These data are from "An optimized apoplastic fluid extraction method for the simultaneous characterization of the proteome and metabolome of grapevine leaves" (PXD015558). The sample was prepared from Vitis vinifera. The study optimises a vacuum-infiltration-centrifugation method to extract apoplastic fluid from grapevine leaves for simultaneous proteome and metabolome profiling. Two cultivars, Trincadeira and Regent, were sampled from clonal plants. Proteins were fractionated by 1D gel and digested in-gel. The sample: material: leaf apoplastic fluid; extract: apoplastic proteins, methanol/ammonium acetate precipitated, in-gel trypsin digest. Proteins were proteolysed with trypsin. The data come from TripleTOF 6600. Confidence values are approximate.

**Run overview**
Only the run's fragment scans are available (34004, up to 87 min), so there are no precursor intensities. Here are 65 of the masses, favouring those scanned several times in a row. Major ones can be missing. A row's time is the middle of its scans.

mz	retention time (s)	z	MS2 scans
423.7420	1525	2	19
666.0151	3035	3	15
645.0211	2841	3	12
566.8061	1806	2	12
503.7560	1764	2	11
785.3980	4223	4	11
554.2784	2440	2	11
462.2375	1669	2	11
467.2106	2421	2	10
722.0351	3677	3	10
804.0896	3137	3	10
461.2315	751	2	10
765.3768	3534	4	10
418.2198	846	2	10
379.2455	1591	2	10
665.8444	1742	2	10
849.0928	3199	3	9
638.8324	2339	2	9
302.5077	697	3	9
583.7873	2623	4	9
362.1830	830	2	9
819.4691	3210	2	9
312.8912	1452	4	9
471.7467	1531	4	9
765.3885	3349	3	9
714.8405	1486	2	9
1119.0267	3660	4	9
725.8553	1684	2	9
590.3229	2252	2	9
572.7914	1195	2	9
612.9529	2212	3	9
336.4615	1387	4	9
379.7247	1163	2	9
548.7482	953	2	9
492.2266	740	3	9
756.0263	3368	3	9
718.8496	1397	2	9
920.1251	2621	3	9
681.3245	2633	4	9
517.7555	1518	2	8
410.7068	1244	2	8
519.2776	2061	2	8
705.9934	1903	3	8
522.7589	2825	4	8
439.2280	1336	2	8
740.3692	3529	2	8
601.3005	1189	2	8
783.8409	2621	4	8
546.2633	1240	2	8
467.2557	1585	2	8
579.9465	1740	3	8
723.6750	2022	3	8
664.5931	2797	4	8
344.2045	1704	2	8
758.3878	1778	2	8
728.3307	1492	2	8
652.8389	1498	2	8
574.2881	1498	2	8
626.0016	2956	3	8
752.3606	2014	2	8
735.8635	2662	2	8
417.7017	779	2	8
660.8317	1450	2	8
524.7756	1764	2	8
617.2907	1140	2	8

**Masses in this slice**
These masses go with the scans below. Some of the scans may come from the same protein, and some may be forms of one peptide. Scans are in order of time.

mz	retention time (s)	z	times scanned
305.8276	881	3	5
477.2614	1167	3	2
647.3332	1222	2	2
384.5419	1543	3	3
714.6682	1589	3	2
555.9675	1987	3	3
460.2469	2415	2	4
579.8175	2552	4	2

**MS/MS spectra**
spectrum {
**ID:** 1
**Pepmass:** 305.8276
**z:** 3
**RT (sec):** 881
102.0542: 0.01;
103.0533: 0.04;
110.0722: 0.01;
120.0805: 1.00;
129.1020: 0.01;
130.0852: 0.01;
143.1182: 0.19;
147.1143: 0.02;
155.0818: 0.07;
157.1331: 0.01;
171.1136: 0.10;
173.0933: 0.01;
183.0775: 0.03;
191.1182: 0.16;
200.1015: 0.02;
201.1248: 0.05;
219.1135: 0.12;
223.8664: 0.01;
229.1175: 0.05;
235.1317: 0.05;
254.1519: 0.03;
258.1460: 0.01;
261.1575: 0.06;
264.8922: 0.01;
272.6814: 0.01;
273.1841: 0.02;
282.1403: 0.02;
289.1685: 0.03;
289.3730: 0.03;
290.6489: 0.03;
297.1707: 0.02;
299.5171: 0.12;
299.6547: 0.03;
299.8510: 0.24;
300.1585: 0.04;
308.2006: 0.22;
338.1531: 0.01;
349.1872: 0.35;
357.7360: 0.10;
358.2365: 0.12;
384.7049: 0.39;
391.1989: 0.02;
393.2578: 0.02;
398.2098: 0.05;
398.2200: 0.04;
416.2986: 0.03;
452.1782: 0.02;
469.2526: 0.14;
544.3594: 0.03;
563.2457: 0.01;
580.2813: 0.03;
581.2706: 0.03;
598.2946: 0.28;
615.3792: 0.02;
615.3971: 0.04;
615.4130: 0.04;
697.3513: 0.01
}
Explained peaks: 147.1143 [y1], 261.1575 [y2], 398.2098 [y3], 469.2526 [y4], 235.1317 [y4²⁺], 598.2946 [y5], 299.6547 [y5²⁺], 200.1015 [y5³⁺], 697.3513 [y6], 349.1872 [y6²⁺], 384.7049 [y7²⁺], 219.1135 [b2], 129.1020 [y1-H2O], 130.0852 [y1-NH3], 580.2813 [y5-H2O], 581.2706 [y5-NH3], 290.6489 [y5-H2O²⁺], 191.1182 [a2], 300.1585 [precursor-NH3³⁺], 143.1182 [int(AV-CO)], 171.1136 [int(AV)], 201.1248 [int(VE-CO)], 229.1175 [int(VE)], 338.1531 [int(EAH)], 102.0542 [imm(E)], 110.0722 [imm(H)], 120.0805 [imm(F)]
Top candidate: FAVEAHNK
Certainty: very high
Other contenders: nothing close
Protein: Cystatin domain-containing protein (VitviT2T_014719, A0ABY9CKL2)

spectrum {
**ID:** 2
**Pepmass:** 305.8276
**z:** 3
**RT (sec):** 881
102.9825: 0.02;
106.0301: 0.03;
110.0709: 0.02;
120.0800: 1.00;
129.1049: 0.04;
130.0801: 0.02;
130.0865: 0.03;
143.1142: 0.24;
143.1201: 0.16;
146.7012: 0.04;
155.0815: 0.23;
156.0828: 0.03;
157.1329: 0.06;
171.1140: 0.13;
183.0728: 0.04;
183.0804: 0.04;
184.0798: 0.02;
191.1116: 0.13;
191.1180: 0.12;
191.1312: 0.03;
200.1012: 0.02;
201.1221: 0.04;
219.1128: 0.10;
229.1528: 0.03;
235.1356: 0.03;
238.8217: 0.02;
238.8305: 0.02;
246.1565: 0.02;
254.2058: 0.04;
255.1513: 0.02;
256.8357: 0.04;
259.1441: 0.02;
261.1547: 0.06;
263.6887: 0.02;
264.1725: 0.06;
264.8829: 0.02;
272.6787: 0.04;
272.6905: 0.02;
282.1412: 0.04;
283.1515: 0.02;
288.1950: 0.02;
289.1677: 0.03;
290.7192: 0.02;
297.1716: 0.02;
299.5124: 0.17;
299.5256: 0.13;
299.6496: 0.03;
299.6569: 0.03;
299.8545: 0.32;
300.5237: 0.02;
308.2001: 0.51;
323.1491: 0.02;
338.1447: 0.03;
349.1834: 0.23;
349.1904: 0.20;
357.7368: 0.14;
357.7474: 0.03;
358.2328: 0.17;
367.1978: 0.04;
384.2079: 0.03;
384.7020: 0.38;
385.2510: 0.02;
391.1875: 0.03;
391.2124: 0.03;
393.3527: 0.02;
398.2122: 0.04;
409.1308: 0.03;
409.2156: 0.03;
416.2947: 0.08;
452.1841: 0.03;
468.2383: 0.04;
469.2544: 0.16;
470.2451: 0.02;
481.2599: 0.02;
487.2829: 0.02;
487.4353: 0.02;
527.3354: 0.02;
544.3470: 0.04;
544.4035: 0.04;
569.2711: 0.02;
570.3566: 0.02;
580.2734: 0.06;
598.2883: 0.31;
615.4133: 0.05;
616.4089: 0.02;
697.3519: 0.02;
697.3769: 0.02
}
Same precursor as scan 1 and at about the same time. The peaks in common include that scan's y3, y4, y5, y5²⁺, y5³⁺, y6, y6²⁺ and y7²⁺.
Explained peaks: 261.1547 [y2], 398.2122 [y3], 469.2544 [y4], 598.2883 [y5], 299.6496 [y5²⁺], 200.1012 [y5³⁺], 697.3519 [y6], 349.1834 [y6²⁺], 384.7020 [y7²⁺], 219.1128 [b2], 129.1049 [y1-H2O], 130.0865 [y1-NH3], 580.2734 [y5-H2O], 191.1180 [a2], 323.1491 [int(AHN)], 338.1447 [int(EAH)], 452.1841 [int(EAHN)], 110.0709 [imm(H)], 120.0800 [imm(F)]
Top candidate: FAVEAHNK
Certainty: very high
Other contenders: nothing close
Protein: Cystatin domain-containing protein (VitviT2T_014719, A0ABY9CKL2)

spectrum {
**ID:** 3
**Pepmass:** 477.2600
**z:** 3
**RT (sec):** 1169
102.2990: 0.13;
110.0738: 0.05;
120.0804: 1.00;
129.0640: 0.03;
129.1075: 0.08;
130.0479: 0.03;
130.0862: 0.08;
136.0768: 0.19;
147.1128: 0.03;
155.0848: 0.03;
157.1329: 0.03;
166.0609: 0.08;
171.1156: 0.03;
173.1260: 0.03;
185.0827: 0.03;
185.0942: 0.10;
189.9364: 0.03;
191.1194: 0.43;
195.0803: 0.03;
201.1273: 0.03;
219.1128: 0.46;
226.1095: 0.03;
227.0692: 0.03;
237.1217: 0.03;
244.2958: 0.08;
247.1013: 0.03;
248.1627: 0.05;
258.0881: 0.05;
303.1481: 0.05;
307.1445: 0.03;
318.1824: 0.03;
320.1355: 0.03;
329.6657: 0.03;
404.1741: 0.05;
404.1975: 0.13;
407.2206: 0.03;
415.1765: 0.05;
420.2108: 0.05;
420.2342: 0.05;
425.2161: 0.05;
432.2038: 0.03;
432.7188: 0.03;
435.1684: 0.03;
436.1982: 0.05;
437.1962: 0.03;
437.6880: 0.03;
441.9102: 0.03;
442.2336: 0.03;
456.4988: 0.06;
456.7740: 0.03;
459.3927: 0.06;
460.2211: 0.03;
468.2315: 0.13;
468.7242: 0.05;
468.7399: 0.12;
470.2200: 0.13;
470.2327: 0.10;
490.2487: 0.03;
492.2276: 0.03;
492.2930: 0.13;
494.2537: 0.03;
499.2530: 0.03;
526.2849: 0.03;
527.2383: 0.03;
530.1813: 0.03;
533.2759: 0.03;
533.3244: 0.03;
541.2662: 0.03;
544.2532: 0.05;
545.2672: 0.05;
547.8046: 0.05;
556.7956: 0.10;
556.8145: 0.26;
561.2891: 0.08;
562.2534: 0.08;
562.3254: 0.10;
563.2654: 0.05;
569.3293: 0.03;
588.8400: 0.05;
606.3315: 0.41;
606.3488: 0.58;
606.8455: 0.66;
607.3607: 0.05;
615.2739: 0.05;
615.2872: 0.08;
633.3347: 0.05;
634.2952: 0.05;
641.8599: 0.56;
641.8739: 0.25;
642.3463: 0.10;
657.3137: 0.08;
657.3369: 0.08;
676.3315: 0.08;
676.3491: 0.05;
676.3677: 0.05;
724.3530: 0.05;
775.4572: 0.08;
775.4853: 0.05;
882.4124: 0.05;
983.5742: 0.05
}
Relative to scan 1, the neutral mass is about 514.30 Da heavier. The peaks in common include that scan's b2 and y1. Shifted by that mass, divided by the ion's charge: that scan's y2 to 775.4572 (y7 here), y4²⁺ to 492.2930 (y9²⁺ here), y5²⁺ to 556.8145 (y10²⁺ here), y6²⁺ to 606.3488 (y11²⁺ here), y7²⁺ to 641.8599 (y12²⁺ here).
Explained peaks: 147.1128 [y1], 248.1627 [y2], 420.2342 [y4], 533.3244 [y5], 775.4572 [y7], 456.7740 [y8²⁺], 983.5742 [y9], 492.2930 [y9²⁺], 556.8145 [y10²⁺], 606.3488 [y11²⁺], 641.8599 [y12²⁺], 219.1128 [b2], 318.1824 [b3], 642.3463 [b12²⁺], 130.0862 [y1-NH3], 547.8046 [b10-NH3²⁺], 633.3347 [b12-H2O²⁺], 191.1194 [a2], 171.1156 [int(AV)], 110.0738 [imm(H)], 120.0804 [imm(F)], 606.8455 [y11²⁺ 13C]
Top candidate: FAVEAHNKLTATK
Certainty: high
Other contenders: nothing close
Protein: Cystatin domain-containing protein (VitviT2T_014719, A0ABY9CKL2)

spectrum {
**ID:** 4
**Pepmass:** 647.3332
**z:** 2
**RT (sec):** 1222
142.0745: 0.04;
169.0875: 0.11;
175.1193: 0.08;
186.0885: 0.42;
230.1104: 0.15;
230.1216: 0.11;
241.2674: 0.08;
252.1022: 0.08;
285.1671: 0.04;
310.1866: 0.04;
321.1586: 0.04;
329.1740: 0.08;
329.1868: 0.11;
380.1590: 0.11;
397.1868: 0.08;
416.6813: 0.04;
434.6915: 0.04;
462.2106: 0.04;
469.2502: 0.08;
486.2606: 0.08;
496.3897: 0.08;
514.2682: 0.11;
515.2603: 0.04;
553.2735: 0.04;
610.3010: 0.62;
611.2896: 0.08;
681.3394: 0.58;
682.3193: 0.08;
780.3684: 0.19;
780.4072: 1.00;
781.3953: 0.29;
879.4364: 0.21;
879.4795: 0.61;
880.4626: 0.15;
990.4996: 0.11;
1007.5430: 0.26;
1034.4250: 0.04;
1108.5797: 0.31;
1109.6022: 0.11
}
Explained peaks: 175.1193 [y1], 553.2735 [y4], 610.3010 [y5], 681.3394 [y6], 780.4072 [y7], 879.4795 [y8], 1007.5430 [y9], 1108.5797 [y10], 186.0885 [b2], 514.2682 [b5], 321.1586 [y2-NH3], 990.4996 [y9-NH3], 397.1868 [b4-H2O], 329.1868 [int(TQV)]
Top candidate: GQTQVVAGTNYR
Certainty: very high
Other contenders: nothing close
Protein: Cystatin domain-containing protein (VitviT2T_014719, A0ABY9CKL2)

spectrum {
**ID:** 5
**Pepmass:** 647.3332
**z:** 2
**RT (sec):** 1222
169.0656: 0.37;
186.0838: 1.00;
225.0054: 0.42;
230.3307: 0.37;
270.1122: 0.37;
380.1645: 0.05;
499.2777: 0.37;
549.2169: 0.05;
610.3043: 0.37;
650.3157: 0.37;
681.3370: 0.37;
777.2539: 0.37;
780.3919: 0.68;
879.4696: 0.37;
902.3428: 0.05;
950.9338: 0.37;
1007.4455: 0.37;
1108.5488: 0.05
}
The same precursor as scan 4 and at about the same time. Shared peaks include scan 4's b2, y5, y6, y7 and y8.
Explained peaks: 610.3043 [y5], 681.3370 [y6], 780.3919 [y7], 879.4696 [y8], 1108.5488 [y10], 186.0838 [b2], 169.0656 [b2-NH3], 270.1122 [b3-NH3]
Top candidate: GQTQVVAGTNYR
Certainty: high
Other contenders: nothing close
Protein: Cystatin domain-containing protein (VitviT2T_014719, A0ABY9CKL2)

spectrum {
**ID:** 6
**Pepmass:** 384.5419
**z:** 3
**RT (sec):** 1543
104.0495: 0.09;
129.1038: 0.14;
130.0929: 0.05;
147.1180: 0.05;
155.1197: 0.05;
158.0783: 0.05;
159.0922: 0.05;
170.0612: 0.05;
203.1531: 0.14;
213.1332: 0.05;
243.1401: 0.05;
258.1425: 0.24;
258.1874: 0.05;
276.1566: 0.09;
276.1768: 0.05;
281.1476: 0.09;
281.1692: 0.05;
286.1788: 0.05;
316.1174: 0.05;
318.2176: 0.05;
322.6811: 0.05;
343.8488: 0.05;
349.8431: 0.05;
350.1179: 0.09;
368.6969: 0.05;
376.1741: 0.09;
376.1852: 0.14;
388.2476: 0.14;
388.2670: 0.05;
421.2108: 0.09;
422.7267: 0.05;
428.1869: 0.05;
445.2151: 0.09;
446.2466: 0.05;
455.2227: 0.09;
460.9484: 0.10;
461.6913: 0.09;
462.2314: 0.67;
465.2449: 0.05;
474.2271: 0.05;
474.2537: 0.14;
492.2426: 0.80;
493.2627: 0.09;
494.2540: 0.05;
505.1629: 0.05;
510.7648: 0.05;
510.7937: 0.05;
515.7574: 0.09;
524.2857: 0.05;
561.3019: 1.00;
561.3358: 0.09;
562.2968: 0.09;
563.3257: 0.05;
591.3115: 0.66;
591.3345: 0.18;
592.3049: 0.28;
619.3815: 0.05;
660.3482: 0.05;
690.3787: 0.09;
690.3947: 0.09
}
Explained peaks: 147.1180 [y1], 276.1566 [y2], 462.2314 [y3], 561.3019 [y4], 281.1476 [y4²⁺], 660.3482 [y5], 421.2108 [b3], 492.2426 [b4], 591.3115 [b5], 690.3787 [b6], 129.1038 [y1-H2O], 258.1425 [y2-H2O], 445.2151 [y3-NH3], 474.2271 [b4-H2O], 494.2540 [b8-H2O²⁺], 159.0922 [imm(W)], 562.2968 [y4 13C], 592.3049 [b5 13C]
Top candidate: KYEAVVWEK
Certainty: very high
Other contenders: nothing close
Protein: Cystatin domain-containing protein (VitviT2T_014719, A0ABY9CKL2)

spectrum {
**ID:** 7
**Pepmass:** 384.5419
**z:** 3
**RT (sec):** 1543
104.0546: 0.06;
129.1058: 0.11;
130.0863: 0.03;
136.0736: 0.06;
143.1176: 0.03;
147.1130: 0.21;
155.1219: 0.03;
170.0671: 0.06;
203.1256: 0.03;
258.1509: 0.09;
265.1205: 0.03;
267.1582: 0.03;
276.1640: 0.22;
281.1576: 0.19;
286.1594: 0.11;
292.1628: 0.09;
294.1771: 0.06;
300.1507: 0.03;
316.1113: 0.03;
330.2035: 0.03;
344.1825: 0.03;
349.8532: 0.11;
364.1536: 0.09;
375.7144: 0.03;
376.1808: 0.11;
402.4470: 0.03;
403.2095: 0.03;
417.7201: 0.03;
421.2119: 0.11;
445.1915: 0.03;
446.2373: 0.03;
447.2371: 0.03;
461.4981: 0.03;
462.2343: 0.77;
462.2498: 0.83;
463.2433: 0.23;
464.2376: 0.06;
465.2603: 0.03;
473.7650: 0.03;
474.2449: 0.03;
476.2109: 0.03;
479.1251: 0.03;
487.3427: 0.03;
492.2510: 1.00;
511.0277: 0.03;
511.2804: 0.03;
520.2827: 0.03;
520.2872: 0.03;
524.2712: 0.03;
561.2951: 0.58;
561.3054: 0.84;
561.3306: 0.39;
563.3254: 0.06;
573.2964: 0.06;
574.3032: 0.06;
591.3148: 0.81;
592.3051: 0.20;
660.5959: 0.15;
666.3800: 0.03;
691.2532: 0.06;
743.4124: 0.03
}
The same precursor as scan 6 and at about the same time. The peaks in common include that scan's b3, b4, b5, y1, y2, y3 and y4.
Explained peaks: 147.1130 [y1], 276.1640 [y2], 462.2343 [y3], 561.3054 [y4], 281.1576 [y4²⁺], 292.1628 [b2], 421.2119 [b3], 492.2510 [b4], 591.3148 [b5], 129.1058 [y1-H2O], 130.0863 [y1-NH3], 258.1509 [y2-H2O], 403.2095 [b3-H2O], 474.2449 [b4-H2O], 573.2964 [b5-H2O], 574.3032 [b5-NH3], 563.3254 [a5], 286.1594 [int(VW)], 364.1536 [int(YEA)], 136.0736 [imm(Y)], 463.2433 [y3 13C]
Top candidate: KYEAVVWEK
Certainty: very high
Other contenders: nothing close
Protein: Cystatin domain-containing protein (VitviT2T_014719, A0ABY9CKL2)

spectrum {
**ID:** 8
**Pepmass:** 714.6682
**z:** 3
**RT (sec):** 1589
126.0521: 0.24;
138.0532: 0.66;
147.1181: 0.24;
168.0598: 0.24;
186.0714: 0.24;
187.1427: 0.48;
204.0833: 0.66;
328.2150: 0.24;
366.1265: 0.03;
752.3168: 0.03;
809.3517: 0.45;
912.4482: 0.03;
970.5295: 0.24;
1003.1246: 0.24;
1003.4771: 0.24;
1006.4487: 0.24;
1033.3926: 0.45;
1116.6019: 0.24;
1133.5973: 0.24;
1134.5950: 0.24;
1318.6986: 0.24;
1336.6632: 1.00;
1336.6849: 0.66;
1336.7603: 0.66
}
Explained peaks: no assignments
Top candidate: unknown

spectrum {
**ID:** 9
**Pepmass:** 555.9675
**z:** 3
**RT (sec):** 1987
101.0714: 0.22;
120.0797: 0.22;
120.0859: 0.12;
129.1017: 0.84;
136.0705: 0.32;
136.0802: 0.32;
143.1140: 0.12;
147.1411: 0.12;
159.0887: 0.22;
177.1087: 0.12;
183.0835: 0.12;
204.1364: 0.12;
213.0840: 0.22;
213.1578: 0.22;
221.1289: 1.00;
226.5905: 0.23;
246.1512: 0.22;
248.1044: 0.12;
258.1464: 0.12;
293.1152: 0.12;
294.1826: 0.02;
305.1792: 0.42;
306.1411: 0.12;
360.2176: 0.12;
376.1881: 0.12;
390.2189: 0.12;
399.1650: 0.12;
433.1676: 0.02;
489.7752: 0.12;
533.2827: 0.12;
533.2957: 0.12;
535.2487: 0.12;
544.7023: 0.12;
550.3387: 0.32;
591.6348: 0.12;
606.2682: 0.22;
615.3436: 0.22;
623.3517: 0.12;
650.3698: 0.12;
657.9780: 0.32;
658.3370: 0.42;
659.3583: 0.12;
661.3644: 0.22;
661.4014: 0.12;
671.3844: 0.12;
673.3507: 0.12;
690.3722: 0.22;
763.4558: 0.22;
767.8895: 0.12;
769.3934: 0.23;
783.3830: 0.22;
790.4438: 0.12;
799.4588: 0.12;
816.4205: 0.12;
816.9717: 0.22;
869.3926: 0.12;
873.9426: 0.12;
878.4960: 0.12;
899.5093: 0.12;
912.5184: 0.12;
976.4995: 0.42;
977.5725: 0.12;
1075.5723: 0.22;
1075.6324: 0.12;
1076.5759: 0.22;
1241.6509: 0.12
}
Compared with scan 6, the neutral mass is about 514.28 Da heavier. Recurring here: that scan's b6. Shifted by that mass: that scan's y1 to 661.4014 (y6 here), y2 to 790.4438 (y7 here), y3 to 976.4995 (y8 here), y4 to 1075.5723 (y9 here).
Explained peaks: 305.1792 [y3], 533.2957 [y5], 661.4014 [y6], 790.4438 [y7], 976.4995 [y8], 1075.5723 [y9], 623.3517 [y11²⁺], 769.3934 [y13²⁺], 690.3722 [b6], 129.1017 [y1-H2O], 258.1464 [y5-H2O²⁺], 673.3507 [b6-NH3], 615.3436 [b10-NH3²⁺], 159.0887 [imm(W)], 1076.5759 [y9 13C]
Top candidate: KYEAVVWEKLDGTK
Certainty: very high
Other contenders: nothing close
Protein: Cystatin domain-containing protein (VitviT2T_014719, A0ABY9CKL2)

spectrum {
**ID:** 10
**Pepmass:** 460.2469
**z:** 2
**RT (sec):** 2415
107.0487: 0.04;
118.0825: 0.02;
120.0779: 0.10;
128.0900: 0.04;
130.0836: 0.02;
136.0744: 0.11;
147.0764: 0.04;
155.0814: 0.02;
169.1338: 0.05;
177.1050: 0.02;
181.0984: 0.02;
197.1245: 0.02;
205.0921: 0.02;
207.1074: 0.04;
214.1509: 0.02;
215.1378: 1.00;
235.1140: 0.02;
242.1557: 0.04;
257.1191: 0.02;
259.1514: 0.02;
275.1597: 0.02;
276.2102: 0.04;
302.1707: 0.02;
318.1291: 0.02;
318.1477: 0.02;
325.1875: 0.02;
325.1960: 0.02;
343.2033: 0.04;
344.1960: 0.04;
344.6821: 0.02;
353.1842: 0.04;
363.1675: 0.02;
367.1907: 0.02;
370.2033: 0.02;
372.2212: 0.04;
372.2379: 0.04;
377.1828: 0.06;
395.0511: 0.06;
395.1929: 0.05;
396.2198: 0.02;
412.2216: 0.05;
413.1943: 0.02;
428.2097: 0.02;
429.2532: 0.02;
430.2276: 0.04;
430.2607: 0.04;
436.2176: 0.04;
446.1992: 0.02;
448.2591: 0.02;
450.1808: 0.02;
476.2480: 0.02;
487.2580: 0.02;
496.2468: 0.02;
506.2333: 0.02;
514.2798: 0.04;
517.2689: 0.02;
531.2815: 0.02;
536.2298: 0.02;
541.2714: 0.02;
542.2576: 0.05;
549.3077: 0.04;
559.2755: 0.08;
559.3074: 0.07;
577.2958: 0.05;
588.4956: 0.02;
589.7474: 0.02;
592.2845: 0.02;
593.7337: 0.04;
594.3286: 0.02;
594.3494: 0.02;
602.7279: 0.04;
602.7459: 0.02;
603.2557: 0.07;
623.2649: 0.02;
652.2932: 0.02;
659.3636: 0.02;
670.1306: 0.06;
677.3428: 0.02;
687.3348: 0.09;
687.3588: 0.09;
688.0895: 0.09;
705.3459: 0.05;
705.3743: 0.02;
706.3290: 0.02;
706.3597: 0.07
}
Explained peaks: 118.0825 [y1], 215.1378 [y2], 242.1557 [b2], 343.2033 [b3], 430.2276 [b4], 577.2958 [b5], 705.3459 [b6], 197.1245 [y2-H2O], 325.1875 [b3-H2O], 412.2216 [b4-H2O], 413.1943 [b4-NH3], 559.2755 [b5-H2O], 687.3348 [b6-H2O], 214.1509 [a2], 549.3077 [a5], 302.1707 [int(LTS)], 363.1675 [int(SFQ)], 120.0779 [imm(F)]
Top candidate: QLTSFQPV
Certainty: very high
Other contenders: nothing close
Protein: Cystatin domain-containing protein (VitviT2T_014719, A0ABY9CKL2)

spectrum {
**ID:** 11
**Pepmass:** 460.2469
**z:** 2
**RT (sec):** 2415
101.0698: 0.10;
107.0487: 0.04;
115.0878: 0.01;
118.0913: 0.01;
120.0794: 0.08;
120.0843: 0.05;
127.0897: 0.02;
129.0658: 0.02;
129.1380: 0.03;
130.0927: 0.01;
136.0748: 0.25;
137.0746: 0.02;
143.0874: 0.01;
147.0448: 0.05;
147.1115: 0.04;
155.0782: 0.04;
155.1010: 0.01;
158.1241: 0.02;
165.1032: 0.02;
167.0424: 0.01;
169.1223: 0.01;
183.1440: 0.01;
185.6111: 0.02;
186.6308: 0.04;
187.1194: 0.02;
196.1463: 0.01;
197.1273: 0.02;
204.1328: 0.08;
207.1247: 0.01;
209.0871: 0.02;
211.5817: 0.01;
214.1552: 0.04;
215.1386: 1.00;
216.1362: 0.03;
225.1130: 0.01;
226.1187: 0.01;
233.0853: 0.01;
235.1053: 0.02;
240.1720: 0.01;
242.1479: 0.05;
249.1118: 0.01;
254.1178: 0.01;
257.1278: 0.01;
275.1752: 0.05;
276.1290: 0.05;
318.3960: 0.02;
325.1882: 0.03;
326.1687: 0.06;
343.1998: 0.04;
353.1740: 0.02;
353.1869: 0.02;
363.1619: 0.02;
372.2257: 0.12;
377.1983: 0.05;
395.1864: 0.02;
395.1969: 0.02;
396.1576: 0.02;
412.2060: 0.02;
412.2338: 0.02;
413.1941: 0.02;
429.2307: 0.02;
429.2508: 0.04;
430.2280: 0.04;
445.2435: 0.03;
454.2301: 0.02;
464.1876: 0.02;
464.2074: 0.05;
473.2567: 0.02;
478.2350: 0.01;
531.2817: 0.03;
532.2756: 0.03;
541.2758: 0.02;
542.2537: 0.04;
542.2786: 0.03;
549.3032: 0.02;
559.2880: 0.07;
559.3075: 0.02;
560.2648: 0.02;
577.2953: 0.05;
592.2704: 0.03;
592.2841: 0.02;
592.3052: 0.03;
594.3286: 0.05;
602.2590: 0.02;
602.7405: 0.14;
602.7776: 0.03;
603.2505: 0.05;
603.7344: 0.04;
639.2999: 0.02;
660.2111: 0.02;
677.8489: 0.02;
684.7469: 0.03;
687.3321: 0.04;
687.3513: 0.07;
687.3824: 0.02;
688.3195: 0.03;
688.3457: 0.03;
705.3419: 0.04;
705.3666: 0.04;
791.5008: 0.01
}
Same precursor as scan 10 and at about the same time. The peaks in common include that scan's b2, b3, b4, b5 and y2.
Explained peaks: 215.1386 [y2], 242.1479 [b2], 343.1998 [b3], 430.2280 [b4], 577.2953 [b5], 705.3666 [b6], 197.1273 [y2-H2O], 325.1882 [b3-H2O], 326.1687 [b3-NH3], 413.1941 [b4-NH3], 559.2880 [b5-H2O], 560.2648 [b5-NH3], 687.3513 [b6-H2O], 688.3195 [b6-NH3], 101.0698 [a1], 214.1552 [a2], 549.3032 [a5], 226.1187 [int(QP)], 235.1053 [int(SF)], 276.1290 [int(FQ)], 363.1619 [int(SFQ)], 464.2074 [int(TSFQ)], 120.0794 [imm(F)], 688.3457 [b6-H2O 13C]
Top candidate: QLTSFQPV
Certainty: very high
Other contenders: nothing close
Protein: Cystatin domain-containing protein (VitviT2T_014719, A0ABY9CKL2)

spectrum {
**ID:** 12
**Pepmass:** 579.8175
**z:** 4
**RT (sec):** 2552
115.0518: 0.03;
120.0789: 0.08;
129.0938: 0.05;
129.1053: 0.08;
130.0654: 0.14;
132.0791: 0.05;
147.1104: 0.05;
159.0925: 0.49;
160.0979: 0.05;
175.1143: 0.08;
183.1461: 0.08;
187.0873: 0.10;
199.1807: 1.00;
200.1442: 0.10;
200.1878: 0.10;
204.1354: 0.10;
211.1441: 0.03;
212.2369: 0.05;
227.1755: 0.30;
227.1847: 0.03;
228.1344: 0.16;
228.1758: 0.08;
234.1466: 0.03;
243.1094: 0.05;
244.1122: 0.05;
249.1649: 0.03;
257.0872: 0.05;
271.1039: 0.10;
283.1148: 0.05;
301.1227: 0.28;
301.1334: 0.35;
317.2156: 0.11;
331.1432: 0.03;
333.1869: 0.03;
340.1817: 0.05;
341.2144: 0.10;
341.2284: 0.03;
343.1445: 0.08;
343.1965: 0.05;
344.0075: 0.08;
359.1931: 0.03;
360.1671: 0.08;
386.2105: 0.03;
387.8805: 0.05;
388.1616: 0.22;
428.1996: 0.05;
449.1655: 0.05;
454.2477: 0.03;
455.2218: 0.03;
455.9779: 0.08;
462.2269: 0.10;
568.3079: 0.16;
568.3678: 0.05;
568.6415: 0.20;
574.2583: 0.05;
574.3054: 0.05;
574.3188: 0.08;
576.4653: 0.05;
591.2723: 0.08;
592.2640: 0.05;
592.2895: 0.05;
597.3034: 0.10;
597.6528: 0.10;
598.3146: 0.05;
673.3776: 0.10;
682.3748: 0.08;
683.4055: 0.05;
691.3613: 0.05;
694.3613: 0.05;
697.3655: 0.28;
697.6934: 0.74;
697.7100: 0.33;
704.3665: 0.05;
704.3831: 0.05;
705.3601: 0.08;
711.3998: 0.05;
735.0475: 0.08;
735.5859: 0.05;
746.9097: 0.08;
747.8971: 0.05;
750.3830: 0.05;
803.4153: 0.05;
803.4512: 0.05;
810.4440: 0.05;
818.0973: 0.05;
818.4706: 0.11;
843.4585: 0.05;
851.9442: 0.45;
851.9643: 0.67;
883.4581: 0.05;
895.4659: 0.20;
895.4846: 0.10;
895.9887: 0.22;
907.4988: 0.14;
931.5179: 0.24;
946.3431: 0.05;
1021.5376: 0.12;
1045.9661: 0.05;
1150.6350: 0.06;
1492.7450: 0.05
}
Explained peaks: 147.1104 [y1], 204.1354 [y2], 317.2156 [y3], 574.3188 [y5], 673.3776 [y6], 810.4440 [y7], 907.4988 [y8], 454.2477 [y8²⁺], 1021.5376 [y9], 682.3748 [y12²⁺], 1492.7450 [y13], 746.9097 [y13²⁺], 803.4512 [y14²⁺], 851.9643 [y15²⁺], 568.3079 [y15³⁺], 895.4846 [y16²⁺], 597.3034 [y16³⁺], 697.3655 [y19³⁺], 735.0475 [y20³⁺], 227.1755 [b2], 341.2144 [b4], 711.3998 [b7], 705.3601 [b13²⁺], 129.1053 [y1-H2O], 843.4585 [y15-NH3²⁺], 199.1807 [a2], 228.1344 [int(LGG)], 301.1334 [int(GGW)], 331.1432 [int(GWS)], 340.1817 [int(PIE)], 343.1965 [int(DVK)], 388.1616 [int(GGWS)], 704.3665 [int(PHVQEI)], 159.0925 [imm(W)], 160.0979 [imm(W) 13C], 200.1878 [a2 13C], 228.1758 [b2 13C], 568.6415 [y15³⁺ 13C], 697.7100 [y19³⁺ 13C], 895.9887 [y16²⁺ 13C]
Top candidate: LLGGWSPIEDVKNPHVQEIGK
Certainty: very high
Other contenders: nothing close
Protein: Cystatin domain-containing protein (VitviT2T_014719, A0ABY9CKL2)

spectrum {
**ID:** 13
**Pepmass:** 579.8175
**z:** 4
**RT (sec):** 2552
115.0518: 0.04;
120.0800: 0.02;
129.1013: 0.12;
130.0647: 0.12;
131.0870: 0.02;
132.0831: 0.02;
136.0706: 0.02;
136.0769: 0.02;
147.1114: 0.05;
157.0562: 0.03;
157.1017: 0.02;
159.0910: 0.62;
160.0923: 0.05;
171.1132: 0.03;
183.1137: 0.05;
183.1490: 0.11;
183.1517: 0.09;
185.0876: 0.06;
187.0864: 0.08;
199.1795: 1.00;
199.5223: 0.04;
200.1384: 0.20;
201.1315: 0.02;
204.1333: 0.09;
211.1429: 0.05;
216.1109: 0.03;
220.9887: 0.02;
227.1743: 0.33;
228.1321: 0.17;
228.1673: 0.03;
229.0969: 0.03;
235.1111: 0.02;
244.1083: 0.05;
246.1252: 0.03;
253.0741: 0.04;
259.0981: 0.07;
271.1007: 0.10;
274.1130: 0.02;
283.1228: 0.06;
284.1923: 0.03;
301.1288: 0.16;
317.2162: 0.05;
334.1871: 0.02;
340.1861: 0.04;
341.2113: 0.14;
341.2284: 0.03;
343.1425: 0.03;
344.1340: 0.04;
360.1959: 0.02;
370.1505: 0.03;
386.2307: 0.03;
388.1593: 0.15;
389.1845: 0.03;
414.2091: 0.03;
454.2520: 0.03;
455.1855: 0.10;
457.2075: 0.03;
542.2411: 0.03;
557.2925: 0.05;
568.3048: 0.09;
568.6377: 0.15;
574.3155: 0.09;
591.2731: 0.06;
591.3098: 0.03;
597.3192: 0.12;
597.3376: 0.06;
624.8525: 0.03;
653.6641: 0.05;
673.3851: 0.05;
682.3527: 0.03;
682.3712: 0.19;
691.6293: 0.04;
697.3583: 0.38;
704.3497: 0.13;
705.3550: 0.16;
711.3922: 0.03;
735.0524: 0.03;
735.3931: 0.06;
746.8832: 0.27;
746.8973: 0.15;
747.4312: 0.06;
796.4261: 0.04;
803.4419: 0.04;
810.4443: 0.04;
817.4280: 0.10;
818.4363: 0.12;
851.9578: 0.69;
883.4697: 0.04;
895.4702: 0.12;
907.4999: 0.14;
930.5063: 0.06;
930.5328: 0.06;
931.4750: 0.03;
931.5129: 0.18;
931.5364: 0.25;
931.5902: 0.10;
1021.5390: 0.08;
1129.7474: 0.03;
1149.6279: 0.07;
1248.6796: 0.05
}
The same precursor as scan 12 and at about the same time. Recurring here: scan 12's y12²⁺, y13²⁺, y14²⁺, y15²⁺, y15³⁺, y16²⁺, y19³⁺ and y20³⁺.
Explained peaks: 147.1114 [y1], 204.1333 [y2], 317.2162 [y3], 574.3155 [y5], 673.3851 [y6], 810.4443 [y7], 907.4999 [y8], 454.2520 [y8²⁺], 1021.5390 [y9], 1149.6279 [y10], 1248.6796 [y11], 624.8525 [y11²⁺], 682.3712 [y12²⁺], 746.8973 [y13²⁺], 803.4419 [y14²⁺], 851.9578 [y15²⁺], 568.3048 [y15³⁺], 895.4702 [y16²⁺], 597.3192 [y16³⁺], 697.3583 [y19³⁺], 735.0524 [y20³⁺], 227.1743 [b2], 284.1923 [b3], 341.2113 [b4], 129.1013 [y1-H2O], 557.2925 [y5-NH3], 199.1795 [a2], 115.0518 [int(GG)], 171.1132 [int(LG)], 183.1490 [int(PI-CO)], 185.0876 [int(SP)], 200.1384 [int(VQ-CO)], 211.1429 [int(PI)], 216.1109 [int(GW-CO)], 228.1321 [int(VQ)], 228.1673 [int(VK)], 244.1083 [int(GW)], 246.1252 [int(WS-CO)], 274.1130 [int(WS)], 301.1288 [int(GGW)], 334.1871 [int(PHV)], 340.1861 [int(PIE)], 388.1593 [int(GGWS)], 414.2091 [int(LGGW)], 159.0910 [imm(W)], 160.0923 [imm(W) 13C], 568.6377 [y15³⁺ 13C], 735.3931 [y20³⁺ 13C]
Top candidate: LLGGWSPIEDVKNPHVQEIGK
Certainty: very high
Other contenders: nothing close
Protein: Cystatin domain-containing protein (VitviT2T_014719, A0ABY9CKL2)

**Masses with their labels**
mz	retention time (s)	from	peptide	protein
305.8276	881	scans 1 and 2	FAVEAHNK	Cystatin domain-containing protein (A0ABY9CKL2)
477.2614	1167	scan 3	FAVEAHNKLTATK	Cystatin domain-containing protein (A0ABY9CKL2)
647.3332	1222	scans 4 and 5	GQTQVVAGTNYR	Cystatin domain-containing protein (A0ABY9CKL2)
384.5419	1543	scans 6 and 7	KYEAVVWEK	Cystatin domain-containing protein (A0ABY9CKL2)
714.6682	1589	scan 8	unassigned	-
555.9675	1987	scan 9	KYEAVVWEKLDGTK	Cystatin domain-containing protein (A0ABY9CKL2)
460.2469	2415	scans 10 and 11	QLTSFQPV	Cystatin domain-containing protein (A0ABY9CKL2)
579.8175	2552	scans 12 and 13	LLGGWSPIEDVKNPHVQEIGK	Cystatin domain-containing protein (A0ABY9CKL2)

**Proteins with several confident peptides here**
- Scans 1, 2, 3, 4, 5, 6, 7, 9, 10, 11, 12 and 13: 7 peptides of Cystatin domain-containing protein (VitviT2T_014719, A0ABY9CKL2). These scans cover residues 25-58, 67-78 and 91-112 of its 112 residues.